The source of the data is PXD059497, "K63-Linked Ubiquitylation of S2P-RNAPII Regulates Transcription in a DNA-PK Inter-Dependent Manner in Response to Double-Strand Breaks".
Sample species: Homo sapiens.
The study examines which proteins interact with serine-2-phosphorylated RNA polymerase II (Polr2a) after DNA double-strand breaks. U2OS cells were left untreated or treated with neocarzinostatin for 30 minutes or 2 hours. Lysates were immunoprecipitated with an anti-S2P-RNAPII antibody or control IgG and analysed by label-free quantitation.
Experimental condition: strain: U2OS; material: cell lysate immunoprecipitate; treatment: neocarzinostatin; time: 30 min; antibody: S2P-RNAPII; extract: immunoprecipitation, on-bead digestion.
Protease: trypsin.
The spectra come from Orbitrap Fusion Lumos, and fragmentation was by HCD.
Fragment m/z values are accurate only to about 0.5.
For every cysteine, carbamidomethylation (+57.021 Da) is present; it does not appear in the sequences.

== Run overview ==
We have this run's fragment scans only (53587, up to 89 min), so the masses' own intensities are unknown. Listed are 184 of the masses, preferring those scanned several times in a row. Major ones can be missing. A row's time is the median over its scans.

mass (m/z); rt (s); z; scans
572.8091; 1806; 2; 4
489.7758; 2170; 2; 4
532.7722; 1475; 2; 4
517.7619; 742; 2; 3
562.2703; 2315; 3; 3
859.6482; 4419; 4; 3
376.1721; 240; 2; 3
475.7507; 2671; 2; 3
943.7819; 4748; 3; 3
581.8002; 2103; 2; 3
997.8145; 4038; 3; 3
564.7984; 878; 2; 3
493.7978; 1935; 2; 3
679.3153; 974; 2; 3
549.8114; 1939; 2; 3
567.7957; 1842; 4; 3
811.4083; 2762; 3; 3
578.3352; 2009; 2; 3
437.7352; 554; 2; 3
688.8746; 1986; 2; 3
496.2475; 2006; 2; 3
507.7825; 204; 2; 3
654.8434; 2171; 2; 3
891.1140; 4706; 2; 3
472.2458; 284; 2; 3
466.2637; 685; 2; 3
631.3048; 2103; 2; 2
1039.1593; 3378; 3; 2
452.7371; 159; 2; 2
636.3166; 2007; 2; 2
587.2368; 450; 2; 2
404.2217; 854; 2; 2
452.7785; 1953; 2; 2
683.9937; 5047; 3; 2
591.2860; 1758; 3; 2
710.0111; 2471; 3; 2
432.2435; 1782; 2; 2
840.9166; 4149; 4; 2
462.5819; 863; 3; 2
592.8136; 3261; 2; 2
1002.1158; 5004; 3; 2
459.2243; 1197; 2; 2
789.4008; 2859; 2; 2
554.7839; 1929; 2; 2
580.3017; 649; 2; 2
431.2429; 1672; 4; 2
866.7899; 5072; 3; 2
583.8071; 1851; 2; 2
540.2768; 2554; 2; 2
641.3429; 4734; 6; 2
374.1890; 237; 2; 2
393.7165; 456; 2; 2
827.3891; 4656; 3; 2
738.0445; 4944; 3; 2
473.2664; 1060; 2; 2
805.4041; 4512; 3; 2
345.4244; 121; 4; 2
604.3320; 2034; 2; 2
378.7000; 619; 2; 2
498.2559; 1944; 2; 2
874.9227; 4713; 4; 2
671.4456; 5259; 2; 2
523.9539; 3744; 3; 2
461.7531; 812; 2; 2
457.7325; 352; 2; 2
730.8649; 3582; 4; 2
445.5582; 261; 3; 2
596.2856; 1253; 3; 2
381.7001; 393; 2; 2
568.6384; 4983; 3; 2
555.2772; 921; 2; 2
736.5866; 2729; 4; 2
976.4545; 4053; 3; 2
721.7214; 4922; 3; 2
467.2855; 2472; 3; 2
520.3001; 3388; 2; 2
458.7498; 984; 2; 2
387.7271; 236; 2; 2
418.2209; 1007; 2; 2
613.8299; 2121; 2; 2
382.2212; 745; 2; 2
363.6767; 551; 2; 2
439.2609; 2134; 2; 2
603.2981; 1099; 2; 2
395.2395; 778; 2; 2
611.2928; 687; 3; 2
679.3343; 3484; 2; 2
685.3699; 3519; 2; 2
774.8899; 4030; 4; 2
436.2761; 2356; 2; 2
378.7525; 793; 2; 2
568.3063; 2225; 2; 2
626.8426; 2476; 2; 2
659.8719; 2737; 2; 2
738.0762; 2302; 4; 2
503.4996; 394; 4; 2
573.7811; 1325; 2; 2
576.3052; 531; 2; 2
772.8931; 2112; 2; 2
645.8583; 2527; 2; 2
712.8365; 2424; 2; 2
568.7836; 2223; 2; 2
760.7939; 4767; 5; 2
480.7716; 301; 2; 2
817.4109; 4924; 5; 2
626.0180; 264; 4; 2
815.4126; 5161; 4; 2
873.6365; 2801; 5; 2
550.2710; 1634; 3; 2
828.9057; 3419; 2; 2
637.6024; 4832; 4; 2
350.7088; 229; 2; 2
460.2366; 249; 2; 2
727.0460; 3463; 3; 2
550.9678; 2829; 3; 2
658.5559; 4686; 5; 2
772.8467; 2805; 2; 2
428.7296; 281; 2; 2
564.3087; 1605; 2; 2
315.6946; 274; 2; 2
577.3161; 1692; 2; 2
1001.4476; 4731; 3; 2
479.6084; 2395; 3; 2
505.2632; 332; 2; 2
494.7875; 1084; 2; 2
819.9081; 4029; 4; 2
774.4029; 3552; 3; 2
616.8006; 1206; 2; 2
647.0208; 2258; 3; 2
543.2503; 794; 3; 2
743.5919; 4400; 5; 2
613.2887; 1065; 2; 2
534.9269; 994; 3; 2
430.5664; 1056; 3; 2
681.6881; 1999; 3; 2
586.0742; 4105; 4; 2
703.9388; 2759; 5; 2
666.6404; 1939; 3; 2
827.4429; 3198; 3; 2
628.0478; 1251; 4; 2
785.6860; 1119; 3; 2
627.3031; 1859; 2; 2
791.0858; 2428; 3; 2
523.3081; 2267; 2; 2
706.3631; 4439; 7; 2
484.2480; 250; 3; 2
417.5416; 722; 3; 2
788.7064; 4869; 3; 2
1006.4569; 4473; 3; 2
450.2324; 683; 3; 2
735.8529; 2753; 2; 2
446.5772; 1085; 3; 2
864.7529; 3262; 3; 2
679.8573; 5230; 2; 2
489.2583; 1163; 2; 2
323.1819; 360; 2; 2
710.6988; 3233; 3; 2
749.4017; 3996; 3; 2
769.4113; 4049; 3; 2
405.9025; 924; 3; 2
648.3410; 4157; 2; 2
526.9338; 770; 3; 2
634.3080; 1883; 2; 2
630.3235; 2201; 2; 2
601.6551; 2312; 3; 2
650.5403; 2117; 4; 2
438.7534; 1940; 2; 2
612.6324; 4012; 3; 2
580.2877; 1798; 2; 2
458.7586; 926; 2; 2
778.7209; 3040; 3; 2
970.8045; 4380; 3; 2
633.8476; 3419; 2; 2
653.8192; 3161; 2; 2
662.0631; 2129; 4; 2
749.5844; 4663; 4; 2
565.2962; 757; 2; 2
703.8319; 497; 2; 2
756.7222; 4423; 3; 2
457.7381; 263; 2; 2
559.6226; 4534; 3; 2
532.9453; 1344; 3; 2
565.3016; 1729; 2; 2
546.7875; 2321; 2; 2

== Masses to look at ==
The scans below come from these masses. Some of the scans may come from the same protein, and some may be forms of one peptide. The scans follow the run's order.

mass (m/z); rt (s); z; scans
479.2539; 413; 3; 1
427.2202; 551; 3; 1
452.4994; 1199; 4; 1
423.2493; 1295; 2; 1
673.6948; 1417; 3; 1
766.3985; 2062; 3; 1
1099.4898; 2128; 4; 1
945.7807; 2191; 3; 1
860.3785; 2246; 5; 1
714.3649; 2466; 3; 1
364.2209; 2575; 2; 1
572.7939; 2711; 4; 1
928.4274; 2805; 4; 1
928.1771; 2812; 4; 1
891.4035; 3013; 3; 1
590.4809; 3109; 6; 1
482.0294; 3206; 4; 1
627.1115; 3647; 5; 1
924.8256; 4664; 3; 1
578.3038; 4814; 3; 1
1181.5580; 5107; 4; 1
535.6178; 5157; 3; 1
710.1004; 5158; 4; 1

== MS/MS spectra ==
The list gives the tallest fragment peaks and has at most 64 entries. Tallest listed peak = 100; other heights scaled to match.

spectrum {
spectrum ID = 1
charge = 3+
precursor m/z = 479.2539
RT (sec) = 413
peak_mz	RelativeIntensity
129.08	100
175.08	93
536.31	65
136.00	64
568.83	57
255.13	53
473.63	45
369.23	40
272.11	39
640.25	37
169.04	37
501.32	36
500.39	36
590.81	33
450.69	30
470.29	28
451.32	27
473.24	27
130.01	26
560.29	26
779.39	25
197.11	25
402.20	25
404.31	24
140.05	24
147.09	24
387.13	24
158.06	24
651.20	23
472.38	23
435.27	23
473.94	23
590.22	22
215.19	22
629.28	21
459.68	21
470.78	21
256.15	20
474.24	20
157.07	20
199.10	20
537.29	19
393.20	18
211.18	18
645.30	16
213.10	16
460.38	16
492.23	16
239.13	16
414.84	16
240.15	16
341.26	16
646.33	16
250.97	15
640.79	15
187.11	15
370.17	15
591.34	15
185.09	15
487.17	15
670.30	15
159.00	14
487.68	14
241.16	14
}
Best match: RVIMERDTYPR
P(correct): 0.99
Protein: H/ACA ribonucleoprotein complex subunit DKC1 (DKC1, O60832)
Fragment annotation: y1 at 175.08, y2 at 272.11, y3 at 435.27, y4 at 536.31, y5 at 651.20, y6++ at 404.31, y9++ at 590.81, y10++ at 640.25, b3 at 369.23, b3++ at 185.09, b4 at 500.39, b5 at 629.28, b6++ at 393.20, b7++ at 450.69, b8++ at 501.32, y1-H2O at 157.07, y1-NH3 at 158.06, y2-NH3 at 255.13, b2-NH3 at 239.13, a1 at 129.08, a3 at 341.26, p-H2O+++ at 473.63, immonium Y at 136.00, y4 13C at 537.29

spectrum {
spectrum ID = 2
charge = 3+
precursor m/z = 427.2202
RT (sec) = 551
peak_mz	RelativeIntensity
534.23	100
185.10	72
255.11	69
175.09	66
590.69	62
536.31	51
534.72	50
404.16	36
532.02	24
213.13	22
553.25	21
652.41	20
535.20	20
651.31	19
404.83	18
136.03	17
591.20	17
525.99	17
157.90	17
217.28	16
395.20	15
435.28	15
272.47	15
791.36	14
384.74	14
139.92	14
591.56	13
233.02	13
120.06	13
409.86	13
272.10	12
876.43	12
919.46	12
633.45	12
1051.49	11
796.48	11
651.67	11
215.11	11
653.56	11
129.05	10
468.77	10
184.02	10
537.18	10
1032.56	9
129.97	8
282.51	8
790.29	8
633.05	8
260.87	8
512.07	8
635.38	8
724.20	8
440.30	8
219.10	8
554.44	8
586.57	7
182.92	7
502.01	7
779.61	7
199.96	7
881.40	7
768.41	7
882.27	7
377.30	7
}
Relative to scan 1, the neutral mass is about 156.10 Da lighter. Recurring here: scan 1's y1, y2, y3, y4, y5, y6++ and y9++. Shifted by that mass: that scan's b3 to 213.13 (b2 here).
Best match: VIMERDTYPR
P(correct): 0.99
Protein: H/ACA ribonucleoprotein complex subunit DKC1 (DKC1, O60832)
Fragment annotation: y1 at 175.09, y2 at 272.10, y3 at 435.28, y4 at 536.31, y5 at 651.31, y6++ at 404.16, y7++ at 468.77, y8++ at 534.23, y9++ at 590.69, b2 at 213.13, b9++ at 553.25, y6-H2O++ at 395.20, y7-NH3 at 919.46, a2 at 185.10, immonium Y at 136.03, y4 13C at 537.18

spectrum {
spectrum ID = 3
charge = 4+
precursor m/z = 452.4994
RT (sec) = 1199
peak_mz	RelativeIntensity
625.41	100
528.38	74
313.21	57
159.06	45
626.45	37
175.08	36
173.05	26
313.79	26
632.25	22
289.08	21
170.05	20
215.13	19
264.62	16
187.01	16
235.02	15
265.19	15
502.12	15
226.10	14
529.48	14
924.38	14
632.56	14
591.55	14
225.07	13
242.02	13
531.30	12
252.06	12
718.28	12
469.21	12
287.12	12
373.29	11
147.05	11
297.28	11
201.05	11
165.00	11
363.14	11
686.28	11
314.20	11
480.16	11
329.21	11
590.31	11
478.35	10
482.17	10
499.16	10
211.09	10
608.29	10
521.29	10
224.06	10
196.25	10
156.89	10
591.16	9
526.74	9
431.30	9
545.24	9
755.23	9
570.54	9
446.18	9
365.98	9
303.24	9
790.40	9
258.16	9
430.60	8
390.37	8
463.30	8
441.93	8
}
Best match: none found

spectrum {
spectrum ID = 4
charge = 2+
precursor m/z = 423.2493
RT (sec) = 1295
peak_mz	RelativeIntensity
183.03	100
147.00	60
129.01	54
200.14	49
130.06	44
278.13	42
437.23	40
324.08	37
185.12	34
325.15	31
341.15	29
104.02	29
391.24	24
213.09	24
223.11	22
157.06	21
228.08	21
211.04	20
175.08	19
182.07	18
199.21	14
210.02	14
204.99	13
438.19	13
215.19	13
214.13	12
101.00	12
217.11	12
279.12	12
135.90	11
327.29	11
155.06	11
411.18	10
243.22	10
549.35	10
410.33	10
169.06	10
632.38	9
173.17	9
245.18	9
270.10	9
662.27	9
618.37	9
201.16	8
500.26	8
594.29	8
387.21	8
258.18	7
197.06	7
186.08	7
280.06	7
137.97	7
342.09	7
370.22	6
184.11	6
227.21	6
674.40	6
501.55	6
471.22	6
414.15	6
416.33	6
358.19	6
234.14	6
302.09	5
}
Best match: QVNILMK
P(correct): 0.95
Protein: Exocyst complex component 1 (EXOC1, Q9NV70)
Fragment annotation: y1 at 147.00, y2 at 278.13, y3 at 391.24, y5 at 618.37, b2 at 228.08, y1-H2O at 129.01, b2-H2O at 210.02, b2-NH3 at 211.04, b3-H2O at 324.08, b4-H2O at 437.23, a1 at 101.00, a2 at 200.14, immonium M at 104.02

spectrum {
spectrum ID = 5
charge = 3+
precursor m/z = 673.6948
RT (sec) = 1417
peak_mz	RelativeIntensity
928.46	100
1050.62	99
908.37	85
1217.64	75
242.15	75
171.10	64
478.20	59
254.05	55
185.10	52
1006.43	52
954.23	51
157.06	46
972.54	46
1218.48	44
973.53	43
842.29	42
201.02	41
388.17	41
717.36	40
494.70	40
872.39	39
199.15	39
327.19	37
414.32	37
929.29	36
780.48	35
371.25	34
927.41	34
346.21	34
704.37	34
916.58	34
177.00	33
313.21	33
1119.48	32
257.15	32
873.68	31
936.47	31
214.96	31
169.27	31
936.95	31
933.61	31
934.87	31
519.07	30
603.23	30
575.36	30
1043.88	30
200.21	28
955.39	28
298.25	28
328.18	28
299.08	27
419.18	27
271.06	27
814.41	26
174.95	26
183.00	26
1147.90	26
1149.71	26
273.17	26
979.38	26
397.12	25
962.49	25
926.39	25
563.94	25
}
Best match: no peptide assigned

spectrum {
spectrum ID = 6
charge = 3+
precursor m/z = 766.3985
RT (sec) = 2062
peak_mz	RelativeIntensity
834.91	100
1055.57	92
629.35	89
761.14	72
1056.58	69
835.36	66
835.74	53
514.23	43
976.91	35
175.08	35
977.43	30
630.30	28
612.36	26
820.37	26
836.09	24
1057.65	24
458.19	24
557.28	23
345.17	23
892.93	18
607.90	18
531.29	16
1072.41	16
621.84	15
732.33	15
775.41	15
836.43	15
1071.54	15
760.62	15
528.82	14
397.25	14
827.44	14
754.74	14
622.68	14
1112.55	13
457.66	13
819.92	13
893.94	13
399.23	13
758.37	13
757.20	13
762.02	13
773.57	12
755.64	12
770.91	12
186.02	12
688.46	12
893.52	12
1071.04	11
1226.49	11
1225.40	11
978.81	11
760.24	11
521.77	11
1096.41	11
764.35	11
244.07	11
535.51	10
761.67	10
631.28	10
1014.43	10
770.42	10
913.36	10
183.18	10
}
Best match: RLEDDERQSIPSVLQGEVAR
P(correct): 0.99
Protein: Mediator of RNA polymerase II transcription subunit 15 (MED15, Q96RN5)
Fragment annotation: y1 at 175.08, y3 at 345.17, y5 at 531.29, y10 at 1055.57, y14++ at 770.91, y15++ at 834.91, y15+++ at 557.28, y16++ at 892.93, y19++ at 1071.54, b3 at 399.23, b4 at 514.23, b5 at 629.35, b6 at 758.37, b7++ at 457.66, b8++ at 521.77, b10++ at 621.84, b14++ at 820.37, b17++ at 976.91, y18++ or a8 at 1014.43, p-H2O+++ at 760.62, b5 13C at 630.30, y10 13C at 1056.58

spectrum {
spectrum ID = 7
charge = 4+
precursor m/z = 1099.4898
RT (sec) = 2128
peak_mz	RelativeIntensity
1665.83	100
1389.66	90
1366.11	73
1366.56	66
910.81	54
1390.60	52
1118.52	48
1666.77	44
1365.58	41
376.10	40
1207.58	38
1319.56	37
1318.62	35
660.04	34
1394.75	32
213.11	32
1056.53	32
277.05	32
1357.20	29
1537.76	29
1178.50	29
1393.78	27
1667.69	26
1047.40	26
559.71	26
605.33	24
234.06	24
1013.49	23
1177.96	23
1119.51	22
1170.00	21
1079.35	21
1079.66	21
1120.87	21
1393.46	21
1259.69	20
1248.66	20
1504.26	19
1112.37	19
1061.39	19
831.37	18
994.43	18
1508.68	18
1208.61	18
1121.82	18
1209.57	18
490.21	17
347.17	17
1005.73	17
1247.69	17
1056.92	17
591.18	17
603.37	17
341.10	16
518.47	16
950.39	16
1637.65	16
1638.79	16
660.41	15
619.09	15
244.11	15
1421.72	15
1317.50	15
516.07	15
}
Best match: LSSDLTRETDEAAFEPDYNESDSESNVSVKEEESSGNISK
P(correct): 0.99
Protein: E3 ubiquitin-protein ligase RBBP6 (RBBP6, Q7Z6E9)
Fragment annotation: y2 at 234.06, y3 at 347.17, y6 at 605.33, y9 at 950.39, y10 at 1079.35, y11 at 1207.58, y13 at 1393.78, y20++ at 1056.53, y21++ at 1120.87, y22++ at 1178.50, y23++ at 1259.69, y24++ at 1317.50, y25++ at 1365.58, y25+++ at 910.81, b10 at 1118.52, b10++ at 559.71, b11 at 1247.69, b12 at 1318.62, b12++ at 660.04, b13 at 1389.66, b15 at 1665.83, y10-H2O at 1061.39, b10 13C at 1119.51, y11 13C at 1208.61, b13 13C at 1390.60, b15 13C at 1666.77

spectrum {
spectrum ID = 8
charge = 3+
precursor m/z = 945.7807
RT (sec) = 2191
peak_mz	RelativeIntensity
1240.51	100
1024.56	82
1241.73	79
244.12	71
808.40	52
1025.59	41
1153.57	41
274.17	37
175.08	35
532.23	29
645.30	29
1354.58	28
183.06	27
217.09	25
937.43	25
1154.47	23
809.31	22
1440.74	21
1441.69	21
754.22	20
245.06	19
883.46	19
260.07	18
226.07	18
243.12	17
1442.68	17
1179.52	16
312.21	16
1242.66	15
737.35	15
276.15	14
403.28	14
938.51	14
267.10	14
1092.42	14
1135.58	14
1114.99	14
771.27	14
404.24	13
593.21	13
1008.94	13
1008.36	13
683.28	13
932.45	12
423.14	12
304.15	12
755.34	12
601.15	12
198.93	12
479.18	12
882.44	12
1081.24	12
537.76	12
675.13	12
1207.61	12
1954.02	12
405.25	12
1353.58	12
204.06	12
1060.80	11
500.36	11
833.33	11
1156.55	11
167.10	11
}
Best match: KMYSEDKPLSSESLSESEYIEEVR
P(correct): 0.99
Protein: Protein FAM133B (FAM133B, Q5BKY9)
Fragment annotation: y1 at 175.08, y2 at 274.17, y3 at 403.28, y4 at 532.23, y5 at 645.30, y6 at 808.40, y7 at 937.43, y8 at 1024.56, y9 at 1153.57, y10 at 1240.51, y11 at 1353.58, y12 at 1440.74, y17 at 1954.02, y23++ at 1354.58, b2 at 260.07, b3 at 423.14, b6 at 754.22, b7 at 882.44, b9 at 1092.42, b10 at 1179.52, y9-H2O at 1135.58, b2-NH3 at 243.12, b15-NH3++ or b15-H2O++ at 833.33, b6 13C at 755.34, y6 13C at 809.31, y7 13C at 938.51, y8 13C at 1025.59, y9 13C at 1154.47, y12 13C at 1441.69

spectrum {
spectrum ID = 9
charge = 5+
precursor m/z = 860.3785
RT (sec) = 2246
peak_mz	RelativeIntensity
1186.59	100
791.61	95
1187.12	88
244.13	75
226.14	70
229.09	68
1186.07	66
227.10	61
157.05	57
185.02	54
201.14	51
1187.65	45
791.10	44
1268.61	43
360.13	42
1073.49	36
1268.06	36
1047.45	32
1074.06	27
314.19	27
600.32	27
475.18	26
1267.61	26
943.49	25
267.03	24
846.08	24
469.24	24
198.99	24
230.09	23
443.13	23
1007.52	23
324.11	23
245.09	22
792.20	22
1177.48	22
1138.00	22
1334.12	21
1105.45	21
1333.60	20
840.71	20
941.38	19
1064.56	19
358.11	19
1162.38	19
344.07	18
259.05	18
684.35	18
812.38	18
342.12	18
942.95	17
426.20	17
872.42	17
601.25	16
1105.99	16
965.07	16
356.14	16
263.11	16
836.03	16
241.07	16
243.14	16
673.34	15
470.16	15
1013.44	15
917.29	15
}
Best match: ALEETEEDNEEDPMMYPEMELESDKENKEQSQPKPK at M+1
P(correct): 0.90
Next best: ALEETEEDNEEDPMMYPEMELESDKEN[+0.9840]KEQSQPKPK 0.10
Protein: Gap junction gamma-1 protein (GJC1, P36383)
Fragment annotation, taking the likeliest candidate: y2 at 244.13, y4 at 469.24, y6 at 684.35, y7 at 812.38, y8 at 941.38, y16++ at 942.95, y17++ at 1007.52, y18++ at 1073.49, y19++ at 1138.00, y20++ at 1186.07, y20+++ at 791.10, y21++ at 1268.06, y22++ at 1333.60, b2 at 185.02, b3 at 314.19, b4 at 443.13, b6 at 673.34, b8 at 917.29, y2-H2O at 226.14, b9-H2O at 1013.44, a2 at 157.05

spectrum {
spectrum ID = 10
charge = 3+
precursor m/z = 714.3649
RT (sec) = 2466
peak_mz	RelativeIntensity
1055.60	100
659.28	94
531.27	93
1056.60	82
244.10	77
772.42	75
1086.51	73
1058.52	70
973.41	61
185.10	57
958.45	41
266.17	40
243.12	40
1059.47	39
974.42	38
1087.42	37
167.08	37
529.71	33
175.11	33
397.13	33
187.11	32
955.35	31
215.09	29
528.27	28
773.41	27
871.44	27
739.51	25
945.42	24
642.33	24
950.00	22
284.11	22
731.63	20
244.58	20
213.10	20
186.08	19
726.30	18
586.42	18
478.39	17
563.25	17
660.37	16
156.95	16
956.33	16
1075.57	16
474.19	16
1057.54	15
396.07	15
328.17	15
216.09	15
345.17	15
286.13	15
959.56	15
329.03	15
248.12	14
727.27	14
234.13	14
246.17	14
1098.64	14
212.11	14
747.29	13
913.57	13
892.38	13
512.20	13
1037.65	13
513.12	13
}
Compared with scan 6, the neutral mass is about 156.10 Da lighter. The peaks in common include that scan's y1, y3, y5 and y10. Shifted by that mass: that scan's b3 to 243.12 (b2 here).
Best match: LEDDERQSIPSVLQGEVAR
P(correct): 0.99
Protein: Mediator of RNA polymerase II transcription subunit 15 (MED15, Q96RN5)
Fragment annotation: y1 at 175.11, y2 at 246.17, y3 at 345.17, y4 at 474.19, y5 at 531.27, y5++ at 266.17, y6 at 659.28, y7 at 772.42, y8 at 871.44, y9 at 958.45, y10 at 1055.60, y10++ at 528.27, y16++ at 892.38, y17++ at 950.00, b2 at 243.12, b8 at 973.41, b9 at 1086.51, y3-NH3 at 328.17, y6-NH3 at 642.33, b8-H2O at 955.35, a2 at 215.09, a8 at 945.42, y6 13C at 660.37, y7 13C at 773.41, b8-H2O 13C at 956.33, y9 13C at 959.56, b8 13C at 974.42, y10 13C at 1056.60, b9 13C at 1087.42

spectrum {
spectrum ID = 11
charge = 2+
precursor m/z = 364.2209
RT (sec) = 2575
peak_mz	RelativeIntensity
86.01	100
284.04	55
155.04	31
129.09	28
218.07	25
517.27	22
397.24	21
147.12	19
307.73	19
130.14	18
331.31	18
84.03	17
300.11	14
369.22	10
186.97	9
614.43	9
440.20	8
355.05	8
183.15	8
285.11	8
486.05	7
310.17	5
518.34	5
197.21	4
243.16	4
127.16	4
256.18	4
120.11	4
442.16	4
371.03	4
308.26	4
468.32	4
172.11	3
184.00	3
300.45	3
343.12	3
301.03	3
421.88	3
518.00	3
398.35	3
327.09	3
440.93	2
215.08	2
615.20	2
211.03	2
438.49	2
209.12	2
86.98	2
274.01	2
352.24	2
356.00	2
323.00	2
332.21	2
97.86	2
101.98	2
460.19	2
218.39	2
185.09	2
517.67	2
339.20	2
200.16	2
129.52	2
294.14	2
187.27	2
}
Best match: no reliable match

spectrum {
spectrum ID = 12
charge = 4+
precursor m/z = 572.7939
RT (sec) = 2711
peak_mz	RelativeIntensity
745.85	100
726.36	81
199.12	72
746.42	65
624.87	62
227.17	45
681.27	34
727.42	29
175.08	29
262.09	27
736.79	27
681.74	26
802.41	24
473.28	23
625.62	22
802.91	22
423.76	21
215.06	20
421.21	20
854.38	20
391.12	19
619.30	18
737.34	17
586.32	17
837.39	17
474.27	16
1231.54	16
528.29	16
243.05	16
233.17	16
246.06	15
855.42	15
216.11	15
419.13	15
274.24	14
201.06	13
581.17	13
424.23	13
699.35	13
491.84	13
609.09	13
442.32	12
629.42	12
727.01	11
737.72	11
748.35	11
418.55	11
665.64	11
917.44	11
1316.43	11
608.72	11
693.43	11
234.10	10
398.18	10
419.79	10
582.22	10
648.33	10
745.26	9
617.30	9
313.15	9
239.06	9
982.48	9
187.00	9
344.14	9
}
Best match: DNKDLIVCLFSKQPTHESR at M+1
P(correct): 0.99
Protein: Unconventional myosin-Id (MYO1D, O94832)
Fragment annotation: y1 at 175.08, y2 at 262.09, y3 at 391.12, y4 at 528.29, y5 at 629.42, y6 at 726.36, y7 at 854.38, y8 at 982.48, y10++ at 608.72, y11++ at 665.64, y12++ at 745.85, b5 at 586.32, b6 at 699.35, y7-NH3 at 837.39

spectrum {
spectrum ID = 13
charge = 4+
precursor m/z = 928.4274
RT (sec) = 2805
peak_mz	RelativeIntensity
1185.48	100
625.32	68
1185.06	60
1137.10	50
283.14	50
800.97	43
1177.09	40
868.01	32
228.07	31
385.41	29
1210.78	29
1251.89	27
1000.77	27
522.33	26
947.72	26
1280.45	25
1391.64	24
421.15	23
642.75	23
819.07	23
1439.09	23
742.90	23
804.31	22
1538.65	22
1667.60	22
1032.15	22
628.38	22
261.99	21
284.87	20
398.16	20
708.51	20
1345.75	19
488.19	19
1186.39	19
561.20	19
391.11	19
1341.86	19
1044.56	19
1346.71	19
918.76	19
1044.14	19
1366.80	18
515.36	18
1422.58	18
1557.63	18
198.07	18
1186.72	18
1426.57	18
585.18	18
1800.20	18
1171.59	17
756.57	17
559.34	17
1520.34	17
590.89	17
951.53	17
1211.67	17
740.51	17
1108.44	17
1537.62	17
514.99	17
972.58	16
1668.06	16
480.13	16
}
Best match: LNVCVSKQPAIMPGQ[+0.9840]SYGLEDGSCSYKDFSESR
P(correct): 0.45
Next best: LNVCVSKQPAIMPGQSYGLEDGSCSYKDFSESR at M+1 0.45
Protein: Heterogeneous nuclear ribonucleoprotein L (HNRNPL, P14866)
Fragment annotation, taking the likeliest candidate: y2 at 261.99, y3 at 391.11, y5 at 625.32, y6 at 740.51, y7 at 868.01, y12 at 1422.58, y13 at 1537.62, y16++ at 918.76, y17++ at 1000.77, y18++ at 1044.14, y19++ at 1108.44, y20++ at 1137.10, y21++ at 1185.48, y25++ at 1391.64, b2 at 228.07, b11 at 1210.78, b12 at 1341.86, b11 13C at 1211.67

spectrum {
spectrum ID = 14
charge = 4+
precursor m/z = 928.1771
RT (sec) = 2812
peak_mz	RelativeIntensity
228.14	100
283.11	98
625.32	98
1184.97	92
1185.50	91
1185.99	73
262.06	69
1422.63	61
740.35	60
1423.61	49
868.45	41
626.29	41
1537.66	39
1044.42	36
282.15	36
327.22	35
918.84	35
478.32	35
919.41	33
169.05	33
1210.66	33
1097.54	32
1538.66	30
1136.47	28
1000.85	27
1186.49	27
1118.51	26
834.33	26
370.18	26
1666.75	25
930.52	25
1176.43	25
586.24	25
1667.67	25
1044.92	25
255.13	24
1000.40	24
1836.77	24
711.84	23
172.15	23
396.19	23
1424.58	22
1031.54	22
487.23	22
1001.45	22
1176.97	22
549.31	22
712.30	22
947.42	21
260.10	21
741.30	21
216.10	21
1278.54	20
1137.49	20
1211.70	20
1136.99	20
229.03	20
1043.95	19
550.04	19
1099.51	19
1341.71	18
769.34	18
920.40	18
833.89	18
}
Best match: LNVCVSKQPAIMPGQSYGLEDGSCSYKDFSESR
P(correct): 0.99
Protein: Heterogeneous nuclear ribonucleoprotein L (HNRNPL, P14866)
Fragment annotation: y2 at 262.06, y4 at 478.32, y5 at 625.32, y6 at 740.35, y7 at 868.45, y8 at 1031.54, y9 at 1118.51, y10 at 1278.54, y12 at 1422.63, y12++ at 711.84, y13 at 1537.66, y13++ at 769.34, y14 at 1666.75, y14++ at 833.89, y16 at 1836.77, y16++ at 918.84, y17++ at 1000.85, y18++ at 1044.42, y20++ at 1136.47, y21++ at 1184.97, b2 at 228.14, b3 at 327.22, b4 at 487.23, b5 at 586.24, b10 at 1097.54, b10++ at 549.31, b11 at 1210.66, b12 at 1341.71, y5 13C at 626.29, y6 13C at 741.30, b11 13C at 1211.70, y12 13C at 1423.61, y13 13C at 1538.66, y14 13C at 1667.67

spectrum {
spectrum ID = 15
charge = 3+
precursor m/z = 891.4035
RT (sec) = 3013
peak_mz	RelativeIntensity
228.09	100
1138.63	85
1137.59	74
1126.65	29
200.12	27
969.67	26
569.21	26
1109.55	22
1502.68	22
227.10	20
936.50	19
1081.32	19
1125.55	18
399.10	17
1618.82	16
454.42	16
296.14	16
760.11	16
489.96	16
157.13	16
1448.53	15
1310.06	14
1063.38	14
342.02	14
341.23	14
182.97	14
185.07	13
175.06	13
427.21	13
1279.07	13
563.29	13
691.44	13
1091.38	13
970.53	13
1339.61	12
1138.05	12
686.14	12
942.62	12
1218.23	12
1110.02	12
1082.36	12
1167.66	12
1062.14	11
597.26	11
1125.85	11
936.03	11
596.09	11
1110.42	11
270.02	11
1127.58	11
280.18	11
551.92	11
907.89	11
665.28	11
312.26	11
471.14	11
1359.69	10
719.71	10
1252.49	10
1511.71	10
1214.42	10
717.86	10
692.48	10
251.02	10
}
Best match: LNINPEDGMADYSDPSYVKQMER
P(correct): 0.99
Protein: Cell division cycle 5-like protein (CDC5L, Q99459)
Fragment annotation: y1 at 175.06, y4 at 563.29, y5 at 691.44, y9 at 1137.59, y10 at 1252.49, y11 at 1339.61, y12 at 1502.68, y19++ at 1109.55, b2 at 228.09, b3 at 341.23, y1-H2O at 157.13, y7-NH3 at 936.50, a2 at 200.12, a4 or b8++ at 427.21

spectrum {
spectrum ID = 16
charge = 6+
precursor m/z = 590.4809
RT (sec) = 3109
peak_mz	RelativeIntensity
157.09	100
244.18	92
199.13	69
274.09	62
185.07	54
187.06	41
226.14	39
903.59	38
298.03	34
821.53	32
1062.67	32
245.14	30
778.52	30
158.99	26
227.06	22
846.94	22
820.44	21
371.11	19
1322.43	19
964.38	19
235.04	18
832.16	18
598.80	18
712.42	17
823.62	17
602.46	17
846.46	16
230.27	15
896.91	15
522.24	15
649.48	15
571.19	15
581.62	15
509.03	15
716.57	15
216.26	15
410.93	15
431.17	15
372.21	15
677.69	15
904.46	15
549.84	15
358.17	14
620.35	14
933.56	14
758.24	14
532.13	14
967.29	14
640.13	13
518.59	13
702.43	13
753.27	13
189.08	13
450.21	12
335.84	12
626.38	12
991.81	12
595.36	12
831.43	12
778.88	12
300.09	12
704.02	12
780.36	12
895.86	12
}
Best match: ALLLTGDFSQAGNKGHHVWVTKDELGDYLKPK
P(correct): 0.90
Protein: Large ribosomal subunit protein mL46 (MRPL46, Q9H2W6)
Fragment annotation: y2 at 244.18, y3 at 372.21, y7 at 820.44, y7++ at 410.93, y8 at 933.56, y9 at 1062.67, y12++ at 704.02, y14++ at 846.46, y24+++ at 903.59, b2 at 185.07, b8 at 831.43, y2-H2O at 226.14, a2 at 157.09, y16++ or b27+++ at 964.38, immonium W at 158.99

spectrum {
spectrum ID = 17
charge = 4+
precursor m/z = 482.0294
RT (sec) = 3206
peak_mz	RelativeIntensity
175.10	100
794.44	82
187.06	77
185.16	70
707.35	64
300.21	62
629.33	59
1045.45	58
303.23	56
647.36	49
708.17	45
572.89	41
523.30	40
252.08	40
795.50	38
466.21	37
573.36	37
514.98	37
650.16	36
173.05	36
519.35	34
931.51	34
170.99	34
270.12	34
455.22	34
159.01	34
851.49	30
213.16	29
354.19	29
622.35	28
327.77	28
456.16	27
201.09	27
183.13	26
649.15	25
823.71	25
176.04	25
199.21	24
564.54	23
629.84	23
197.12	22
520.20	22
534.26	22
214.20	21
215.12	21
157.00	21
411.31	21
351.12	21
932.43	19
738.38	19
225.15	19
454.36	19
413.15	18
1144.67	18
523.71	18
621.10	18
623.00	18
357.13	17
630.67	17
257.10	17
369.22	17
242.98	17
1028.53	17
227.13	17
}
Best match: IGELVGVLVNHFKSEKR
P(correct): 0.99
Protein: Unconventional myosin-Id (MYO1D, O94832)
Fragment annotation: y1 at 175.10, y2 at 303.23, y4 at 519.35, y5 at 647.36, y6 at 794.44, y7 at 931.51, y8 at 1045.45, y8++ at 523.30, y9 at 1144.67, y9++ at 572.89, y10++ at 629.33, y12++ at 707.35, b2 at 170.99, b3 at 300.21, b4 at 413.15, y8-NH3 at 1028.53, b14-H2O++ at 738.38, y6 13C at 795.50, y7 13C at 932.43

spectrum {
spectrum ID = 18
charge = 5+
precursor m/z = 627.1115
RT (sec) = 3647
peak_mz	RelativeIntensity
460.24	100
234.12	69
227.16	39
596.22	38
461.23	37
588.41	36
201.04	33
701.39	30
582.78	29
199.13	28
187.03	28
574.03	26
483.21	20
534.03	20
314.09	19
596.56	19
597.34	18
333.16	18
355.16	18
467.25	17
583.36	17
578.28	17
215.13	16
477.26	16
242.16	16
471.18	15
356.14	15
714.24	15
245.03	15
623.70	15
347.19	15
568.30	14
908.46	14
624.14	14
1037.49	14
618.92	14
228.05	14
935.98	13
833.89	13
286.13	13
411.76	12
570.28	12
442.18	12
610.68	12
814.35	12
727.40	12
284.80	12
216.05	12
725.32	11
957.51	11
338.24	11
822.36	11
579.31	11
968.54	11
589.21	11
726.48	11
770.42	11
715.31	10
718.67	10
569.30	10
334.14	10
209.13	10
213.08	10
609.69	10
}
Best match: ERKS[+79.9663]LPEEDVAEIQHAEEFLIKPESK
P(correct): 0.80
Protein: H/ACA ribonucleoprotein complex subunit DKC1 (DKC1, O60832), if the peptide is right
Fragment annotation: y2 at 234.12, y4 at 460.24, y5 at 588.41, y6 at 701.39, y7 at 814.35, b2 at 286.13, b9++ at 582.78, y4-H2O at 442.18, y5-H2O at 570.28, b4-H3PO4 at 483.21, b4-H3PO4++ at 242.16, b5-H3PO4 at 596.22, b6-H3PO4++ at 347.19, b7-H3PO4 at 822.36, b7-H3PO4++ at 411.76, b9-H3PO4++ at 534.03, b11-H3PO4++ at 618.92, y4 13C at 461.23, y5 13C at 589.21

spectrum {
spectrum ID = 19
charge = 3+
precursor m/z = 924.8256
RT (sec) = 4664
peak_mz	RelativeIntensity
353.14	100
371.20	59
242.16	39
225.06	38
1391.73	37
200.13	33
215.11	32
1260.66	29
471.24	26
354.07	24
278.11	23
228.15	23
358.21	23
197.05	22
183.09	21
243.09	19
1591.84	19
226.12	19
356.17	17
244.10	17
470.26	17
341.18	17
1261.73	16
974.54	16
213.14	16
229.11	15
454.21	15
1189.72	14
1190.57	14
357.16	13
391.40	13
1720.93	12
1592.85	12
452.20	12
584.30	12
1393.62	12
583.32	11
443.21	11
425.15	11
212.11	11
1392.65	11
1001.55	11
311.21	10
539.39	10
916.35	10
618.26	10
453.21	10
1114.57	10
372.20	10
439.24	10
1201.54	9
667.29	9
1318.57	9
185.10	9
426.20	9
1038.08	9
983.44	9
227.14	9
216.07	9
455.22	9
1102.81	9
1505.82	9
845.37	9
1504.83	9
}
Best match: ELQVLDGANIQSIMASEKQVNILMK
P(correct): 0.99
Protein: Exocyst complex component 1 (EXOC1, Q9NV70)
Fragment annotation: y2 at 278.11, y5 at 618.26, y7 at 845.37, y10 at 1189.72, y11 at 1260.66, y12 at 1391.73, y13 at 1504.83, y14 at 1591.84, y19++ at 1038.08, y22++ at 1201.54, b3 at 371.20, b4 at 470.26, b5 at 583.32, b2-H2O at 225.06, b3-H2O at 353.14, b4-H2O at 452.20, a2 at 215.11, b3-H2O 13C at 354.07, b3 13C at 372.20, y11 13C at 1261.73, y12 13C at 1392.65, y13 13C at 1505.82, y14 13C at 1592.85

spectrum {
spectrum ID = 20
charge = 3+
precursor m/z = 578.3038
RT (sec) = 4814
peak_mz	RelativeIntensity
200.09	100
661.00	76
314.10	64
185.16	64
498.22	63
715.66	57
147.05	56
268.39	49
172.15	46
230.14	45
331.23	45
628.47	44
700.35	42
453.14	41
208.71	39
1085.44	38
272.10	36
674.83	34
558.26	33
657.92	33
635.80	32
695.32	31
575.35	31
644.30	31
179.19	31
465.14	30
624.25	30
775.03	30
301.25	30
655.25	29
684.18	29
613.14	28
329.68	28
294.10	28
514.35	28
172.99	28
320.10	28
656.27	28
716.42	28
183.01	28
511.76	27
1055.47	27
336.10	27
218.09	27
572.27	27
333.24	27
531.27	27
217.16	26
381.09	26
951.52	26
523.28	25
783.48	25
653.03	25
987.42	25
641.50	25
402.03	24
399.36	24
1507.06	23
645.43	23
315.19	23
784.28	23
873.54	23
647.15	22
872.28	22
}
Best match: unknown

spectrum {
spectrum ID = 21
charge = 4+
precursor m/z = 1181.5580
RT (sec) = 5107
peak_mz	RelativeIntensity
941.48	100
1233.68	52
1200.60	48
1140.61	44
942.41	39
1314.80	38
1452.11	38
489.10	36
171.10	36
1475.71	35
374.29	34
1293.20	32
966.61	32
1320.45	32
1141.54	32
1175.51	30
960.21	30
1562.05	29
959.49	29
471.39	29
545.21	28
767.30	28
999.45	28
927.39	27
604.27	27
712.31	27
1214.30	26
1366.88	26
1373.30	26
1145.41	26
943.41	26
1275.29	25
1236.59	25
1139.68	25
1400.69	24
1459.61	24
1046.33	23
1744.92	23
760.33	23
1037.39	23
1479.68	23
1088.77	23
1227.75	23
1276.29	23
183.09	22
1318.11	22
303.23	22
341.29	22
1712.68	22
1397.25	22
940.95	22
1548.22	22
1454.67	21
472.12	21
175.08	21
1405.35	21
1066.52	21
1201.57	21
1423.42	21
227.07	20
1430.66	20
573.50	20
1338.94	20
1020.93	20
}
Best match: AHVYCEGNDVYDVMLNQTNLQFNNNKYYLIQLLEDDAQR at M+2
P(correct): 0.85
Protein: Poly [ADP-ribose] polymerase 2 (PARP2, Q9UGN5)
Fragment annotation: y1 at 175.08, y2 at 303.23, y3 at 374.29, y4 at 489.10, y5 at 604.27, y8 at 959.49, y10 at 1200.60, b4 at 471.39, b6 at 760.33, b9 at 1046.33, b10 at 1145.41, b10++ at 573.50, b12 at 1423.42, b12++ at 712.31, b16++ at 940.95, y4-NH3 at 472.12, y10 13C at 1201.57

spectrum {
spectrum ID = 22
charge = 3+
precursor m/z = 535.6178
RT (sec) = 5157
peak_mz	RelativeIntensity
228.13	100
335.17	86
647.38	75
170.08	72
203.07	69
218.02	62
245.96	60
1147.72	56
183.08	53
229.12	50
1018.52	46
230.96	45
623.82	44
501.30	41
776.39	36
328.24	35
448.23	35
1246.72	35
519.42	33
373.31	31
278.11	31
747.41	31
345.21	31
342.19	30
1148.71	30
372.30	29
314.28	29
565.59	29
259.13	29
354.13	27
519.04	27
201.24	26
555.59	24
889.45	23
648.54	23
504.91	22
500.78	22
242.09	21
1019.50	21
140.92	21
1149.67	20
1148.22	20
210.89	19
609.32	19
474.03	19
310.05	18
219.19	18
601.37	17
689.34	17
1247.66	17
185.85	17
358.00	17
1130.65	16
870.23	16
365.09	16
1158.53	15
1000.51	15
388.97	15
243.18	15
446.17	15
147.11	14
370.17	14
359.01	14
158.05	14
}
Best match: INMVEELEKALGMK
P(correct): 0.99
Protein: Lysine--tRNA ligase (KARS1, Q15046)
Fragment annotation: y1 at 147.11, y2 at 278.11, y3 at 335.17, y4 at 448.23, y5 at 519.42, y6 at 647.38, y7 at 776.39, y7++ at 388.97, y8 at 889.45, y9 at 1018.52, y10 at 1147.72, y11 at 1246.72, y11++ at 623.82, y12++ at 689.34, b2 at 228.13, y5-H2O at 501.30, y9-H2O at 1000.51, y9-H2O++ at 500.78, b3-NH3 at 342.19, y6 13C at 648.54, y9 13C at 1019.50, y11 13C at 1247.66

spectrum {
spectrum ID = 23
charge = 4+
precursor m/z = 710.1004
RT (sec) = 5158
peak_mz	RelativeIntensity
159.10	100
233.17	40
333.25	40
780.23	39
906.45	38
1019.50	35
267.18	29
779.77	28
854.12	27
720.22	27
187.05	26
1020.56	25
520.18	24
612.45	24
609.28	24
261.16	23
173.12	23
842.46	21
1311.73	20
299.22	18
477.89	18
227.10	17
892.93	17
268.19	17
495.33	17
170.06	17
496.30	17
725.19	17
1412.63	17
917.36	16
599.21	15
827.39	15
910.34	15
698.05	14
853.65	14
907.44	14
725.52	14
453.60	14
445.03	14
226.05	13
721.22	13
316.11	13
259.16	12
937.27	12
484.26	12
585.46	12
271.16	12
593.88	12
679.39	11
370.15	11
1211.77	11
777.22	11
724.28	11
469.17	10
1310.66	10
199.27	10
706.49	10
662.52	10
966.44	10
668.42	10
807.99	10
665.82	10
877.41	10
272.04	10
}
Best match: KEDFAEWLLFFTNTENKDIYWK
P(correct): 0.99
Protein: Calcium uptake protein 2, mitochondrial (MICU2, Q8IYU8)
Fragment annotation: y2 at 333.25, y4 at 609.28, y5 at 724.28, y7 at 966.44, y10 at 1310.66, y11++ at 706.49, y12++ at 780.23, y13++ at 853.65, y14++ at 910.34, b3++ at 187.05, b4 at 520.18, b6 at 720.22, b7 at 906.45, b7++ at 453.60, b8 at 1019.50, y2-NH3 at 316.11, immonium W at 159.10, b6 13C at 721.22, b7 13C at 907.44, b8 13C at 1020.56

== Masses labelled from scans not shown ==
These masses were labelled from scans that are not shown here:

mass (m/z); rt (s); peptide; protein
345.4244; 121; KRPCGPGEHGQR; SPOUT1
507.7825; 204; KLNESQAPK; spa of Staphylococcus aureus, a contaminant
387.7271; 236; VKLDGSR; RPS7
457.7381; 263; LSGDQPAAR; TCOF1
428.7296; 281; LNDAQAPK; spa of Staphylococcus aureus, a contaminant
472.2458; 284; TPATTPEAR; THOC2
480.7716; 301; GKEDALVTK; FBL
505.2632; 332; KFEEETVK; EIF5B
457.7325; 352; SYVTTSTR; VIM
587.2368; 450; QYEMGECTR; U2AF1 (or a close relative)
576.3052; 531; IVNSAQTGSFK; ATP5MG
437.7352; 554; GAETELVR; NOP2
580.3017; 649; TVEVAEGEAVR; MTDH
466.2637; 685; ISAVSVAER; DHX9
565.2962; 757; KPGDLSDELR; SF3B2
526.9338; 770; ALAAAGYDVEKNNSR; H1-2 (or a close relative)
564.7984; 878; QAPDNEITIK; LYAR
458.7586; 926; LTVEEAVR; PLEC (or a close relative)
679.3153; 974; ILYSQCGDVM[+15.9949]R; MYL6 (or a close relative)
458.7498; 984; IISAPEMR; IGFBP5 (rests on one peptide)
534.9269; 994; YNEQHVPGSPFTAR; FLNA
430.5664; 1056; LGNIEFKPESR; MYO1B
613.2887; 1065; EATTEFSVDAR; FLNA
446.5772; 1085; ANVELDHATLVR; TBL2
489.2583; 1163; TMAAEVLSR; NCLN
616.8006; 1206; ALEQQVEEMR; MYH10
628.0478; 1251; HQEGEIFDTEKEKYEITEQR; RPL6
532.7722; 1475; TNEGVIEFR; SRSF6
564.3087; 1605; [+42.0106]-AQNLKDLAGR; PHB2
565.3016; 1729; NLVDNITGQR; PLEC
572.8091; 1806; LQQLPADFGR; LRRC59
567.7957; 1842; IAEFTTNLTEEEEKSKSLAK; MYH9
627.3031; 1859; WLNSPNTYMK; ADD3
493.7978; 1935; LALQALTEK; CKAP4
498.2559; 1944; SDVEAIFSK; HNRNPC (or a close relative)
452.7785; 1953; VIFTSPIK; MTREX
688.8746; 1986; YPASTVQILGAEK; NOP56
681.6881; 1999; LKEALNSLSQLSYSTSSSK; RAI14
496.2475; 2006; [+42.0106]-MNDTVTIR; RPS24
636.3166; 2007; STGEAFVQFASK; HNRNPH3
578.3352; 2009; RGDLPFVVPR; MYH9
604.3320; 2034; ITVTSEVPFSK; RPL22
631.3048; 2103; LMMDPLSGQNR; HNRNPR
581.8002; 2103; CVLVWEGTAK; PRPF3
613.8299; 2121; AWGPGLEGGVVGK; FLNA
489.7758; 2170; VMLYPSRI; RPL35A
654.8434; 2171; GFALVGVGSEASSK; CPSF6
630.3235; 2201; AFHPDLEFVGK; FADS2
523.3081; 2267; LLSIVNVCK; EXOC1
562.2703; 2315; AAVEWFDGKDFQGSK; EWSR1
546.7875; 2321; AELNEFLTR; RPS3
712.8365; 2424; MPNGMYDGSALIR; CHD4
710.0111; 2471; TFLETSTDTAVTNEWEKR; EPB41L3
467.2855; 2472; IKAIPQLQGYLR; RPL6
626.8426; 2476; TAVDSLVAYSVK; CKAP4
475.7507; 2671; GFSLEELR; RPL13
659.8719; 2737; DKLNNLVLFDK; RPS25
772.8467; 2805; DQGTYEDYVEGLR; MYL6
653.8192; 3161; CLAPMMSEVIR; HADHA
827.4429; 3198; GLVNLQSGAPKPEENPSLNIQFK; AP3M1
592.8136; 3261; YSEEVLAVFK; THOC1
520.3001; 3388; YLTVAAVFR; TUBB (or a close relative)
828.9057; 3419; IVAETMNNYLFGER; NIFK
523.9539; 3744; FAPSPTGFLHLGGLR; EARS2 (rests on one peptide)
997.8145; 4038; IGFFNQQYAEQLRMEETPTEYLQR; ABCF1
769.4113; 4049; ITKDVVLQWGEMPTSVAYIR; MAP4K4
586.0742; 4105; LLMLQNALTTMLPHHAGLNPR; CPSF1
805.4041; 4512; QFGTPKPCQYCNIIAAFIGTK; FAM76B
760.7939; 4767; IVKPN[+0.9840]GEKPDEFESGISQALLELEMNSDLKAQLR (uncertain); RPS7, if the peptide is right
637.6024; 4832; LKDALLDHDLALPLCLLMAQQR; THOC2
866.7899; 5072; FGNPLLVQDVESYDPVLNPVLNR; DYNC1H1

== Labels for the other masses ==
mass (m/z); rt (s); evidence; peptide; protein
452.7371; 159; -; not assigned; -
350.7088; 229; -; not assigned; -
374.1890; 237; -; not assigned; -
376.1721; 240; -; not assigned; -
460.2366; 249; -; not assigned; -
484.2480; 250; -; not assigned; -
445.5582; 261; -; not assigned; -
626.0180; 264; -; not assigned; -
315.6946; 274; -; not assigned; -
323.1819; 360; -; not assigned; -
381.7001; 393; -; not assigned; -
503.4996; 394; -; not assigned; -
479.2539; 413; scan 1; RVIMERDTYPR; DKC1
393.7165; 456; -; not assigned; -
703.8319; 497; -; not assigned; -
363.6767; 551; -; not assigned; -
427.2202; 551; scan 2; VIMERDTYPR; DKC1
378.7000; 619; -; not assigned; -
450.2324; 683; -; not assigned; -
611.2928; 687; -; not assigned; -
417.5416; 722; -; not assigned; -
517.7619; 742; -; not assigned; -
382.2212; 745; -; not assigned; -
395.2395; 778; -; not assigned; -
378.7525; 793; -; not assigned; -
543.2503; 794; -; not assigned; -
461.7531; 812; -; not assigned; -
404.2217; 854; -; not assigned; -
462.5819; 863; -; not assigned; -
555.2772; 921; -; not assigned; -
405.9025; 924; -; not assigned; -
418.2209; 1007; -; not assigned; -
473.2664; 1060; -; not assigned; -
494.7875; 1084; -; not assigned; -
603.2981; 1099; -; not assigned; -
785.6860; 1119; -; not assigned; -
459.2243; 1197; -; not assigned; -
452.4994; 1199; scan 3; not assigned; -
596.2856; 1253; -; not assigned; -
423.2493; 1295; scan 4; QVNILMK; EXOC1
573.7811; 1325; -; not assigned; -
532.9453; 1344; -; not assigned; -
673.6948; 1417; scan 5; not assigned; -
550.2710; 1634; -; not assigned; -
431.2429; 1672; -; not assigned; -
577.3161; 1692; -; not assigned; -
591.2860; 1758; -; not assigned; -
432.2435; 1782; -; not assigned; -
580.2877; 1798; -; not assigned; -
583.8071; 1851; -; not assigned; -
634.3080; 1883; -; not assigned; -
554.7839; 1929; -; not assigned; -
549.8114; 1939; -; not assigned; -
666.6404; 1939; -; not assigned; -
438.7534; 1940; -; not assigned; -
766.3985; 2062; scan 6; RLEDDERQSIPSVLQGEVAR; MED15
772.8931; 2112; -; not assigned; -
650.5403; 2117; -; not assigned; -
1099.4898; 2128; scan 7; LSSDLTRETDEAAFEPDYNESDSESNVSVKEEESSGNISK; RBBP6
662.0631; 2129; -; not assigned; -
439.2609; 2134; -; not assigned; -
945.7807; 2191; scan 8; KMYSEDKPLSSESLSESEYIEEVR; FAM133B
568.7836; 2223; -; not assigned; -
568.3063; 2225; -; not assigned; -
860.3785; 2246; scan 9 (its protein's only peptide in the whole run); ALEETEEDNEEDPMMYPEMELESDKENKEQSQPKPK at M+1; GJC1 (rests on one peptide)
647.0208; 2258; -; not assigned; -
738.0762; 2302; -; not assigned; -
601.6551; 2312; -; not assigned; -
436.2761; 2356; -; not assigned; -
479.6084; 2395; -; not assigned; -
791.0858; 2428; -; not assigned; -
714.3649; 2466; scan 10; LEDDERQSIPSVLQGEVAR; MED15
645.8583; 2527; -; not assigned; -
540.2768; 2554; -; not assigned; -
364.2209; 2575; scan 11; not assigned; -
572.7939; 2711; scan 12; DNKDLIVCLFSKQPTHESR at M+1; MYO1D
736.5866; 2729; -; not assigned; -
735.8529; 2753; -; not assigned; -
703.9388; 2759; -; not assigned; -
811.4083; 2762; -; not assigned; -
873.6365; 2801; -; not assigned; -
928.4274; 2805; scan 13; LNVCVSKQPAIMPGQ[+0.9840]SYGLEDGSCSYKDFSESR (uncertain); HNRNPL
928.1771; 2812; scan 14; LNVCVSKQPAIMPGQSYGLEDGSCSYKDFSESR; HNRNPL
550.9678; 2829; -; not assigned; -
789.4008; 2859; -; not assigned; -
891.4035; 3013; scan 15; LNINPEDGMADYSDPSYVKQMER; CDC5L
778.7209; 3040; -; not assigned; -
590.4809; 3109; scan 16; ALLLTGDFSQAGNKGHHVWVTKDELGDYLKPK; MRPL46
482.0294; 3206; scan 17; IGELVGVLVNHFKSEKR; MYO1D
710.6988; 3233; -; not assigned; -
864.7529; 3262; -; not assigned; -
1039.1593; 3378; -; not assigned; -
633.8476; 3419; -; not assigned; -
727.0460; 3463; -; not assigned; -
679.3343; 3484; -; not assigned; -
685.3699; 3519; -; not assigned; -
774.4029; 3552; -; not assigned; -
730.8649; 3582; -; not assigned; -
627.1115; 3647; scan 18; ERKS[+79.9663]LPEEDVAEIQHAEEFLIKPESK (uncertain); DKC1, if the peptide is right
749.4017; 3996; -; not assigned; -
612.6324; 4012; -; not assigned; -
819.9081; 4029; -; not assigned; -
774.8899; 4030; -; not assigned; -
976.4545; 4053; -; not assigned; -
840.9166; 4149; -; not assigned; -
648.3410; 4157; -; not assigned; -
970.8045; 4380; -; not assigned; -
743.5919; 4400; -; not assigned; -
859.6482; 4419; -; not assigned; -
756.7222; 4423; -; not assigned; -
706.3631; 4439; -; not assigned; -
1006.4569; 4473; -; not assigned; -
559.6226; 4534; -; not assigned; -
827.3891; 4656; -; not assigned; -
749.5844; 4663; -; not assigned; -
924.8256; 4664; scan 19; ELQVLDGANIQSIMASEKQVNILMK; EXOC1
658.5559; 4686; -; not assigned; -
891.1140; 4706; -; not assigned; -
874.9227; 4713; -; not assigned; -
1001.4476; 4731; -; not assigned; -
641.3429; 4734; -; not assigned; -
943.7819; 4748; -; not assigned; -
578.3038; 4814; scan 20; not assigned; -
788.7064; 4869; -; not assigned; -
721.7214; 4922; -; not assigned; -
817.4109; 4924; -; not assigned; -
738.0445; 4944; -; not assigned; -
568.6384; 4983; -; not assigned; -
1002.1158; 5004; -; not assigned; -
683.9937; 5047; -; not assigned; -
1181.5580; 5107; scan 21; AHVYCEGNDVYDVMLNQTNLQFNNNKYYLIQLLEDDAQR at M+2; PARP2
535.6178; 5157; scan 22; INMVEELEKALGMK; KARS1
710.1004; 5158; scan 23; KEDFAEWLLFFTNTENKDIYWK; MICU2
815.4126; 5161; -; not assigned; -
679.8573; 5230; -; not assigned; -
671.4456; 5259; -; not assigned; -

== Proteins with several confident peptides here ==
- Scans 1 and 2: 2 peptides of H/ACA ribonucleoprotein complex subunit DKC1 (DKC1, O60832). These scans cover residues 368-378 of its 514 residues. Scan 18 may belong here too.
- Scans 4 and 19: 2 peptides of Exocyst complex component 1 (EXOC1, Q9NV70). These scans cover residues 195-219 of its 894 residues.
- Scans 6 and 10: 2 peptides of Mediator of RNA polymerase II transcription subunit 15 (MED15, Q96RN5). These scans cover residues 665-684 of its 788 residues.
- Scans 12 and 17: 2 peptides of Unconventional myosin-Id (MYO1D, O94832). These scans cover residues 923-958 of its 1006 residues.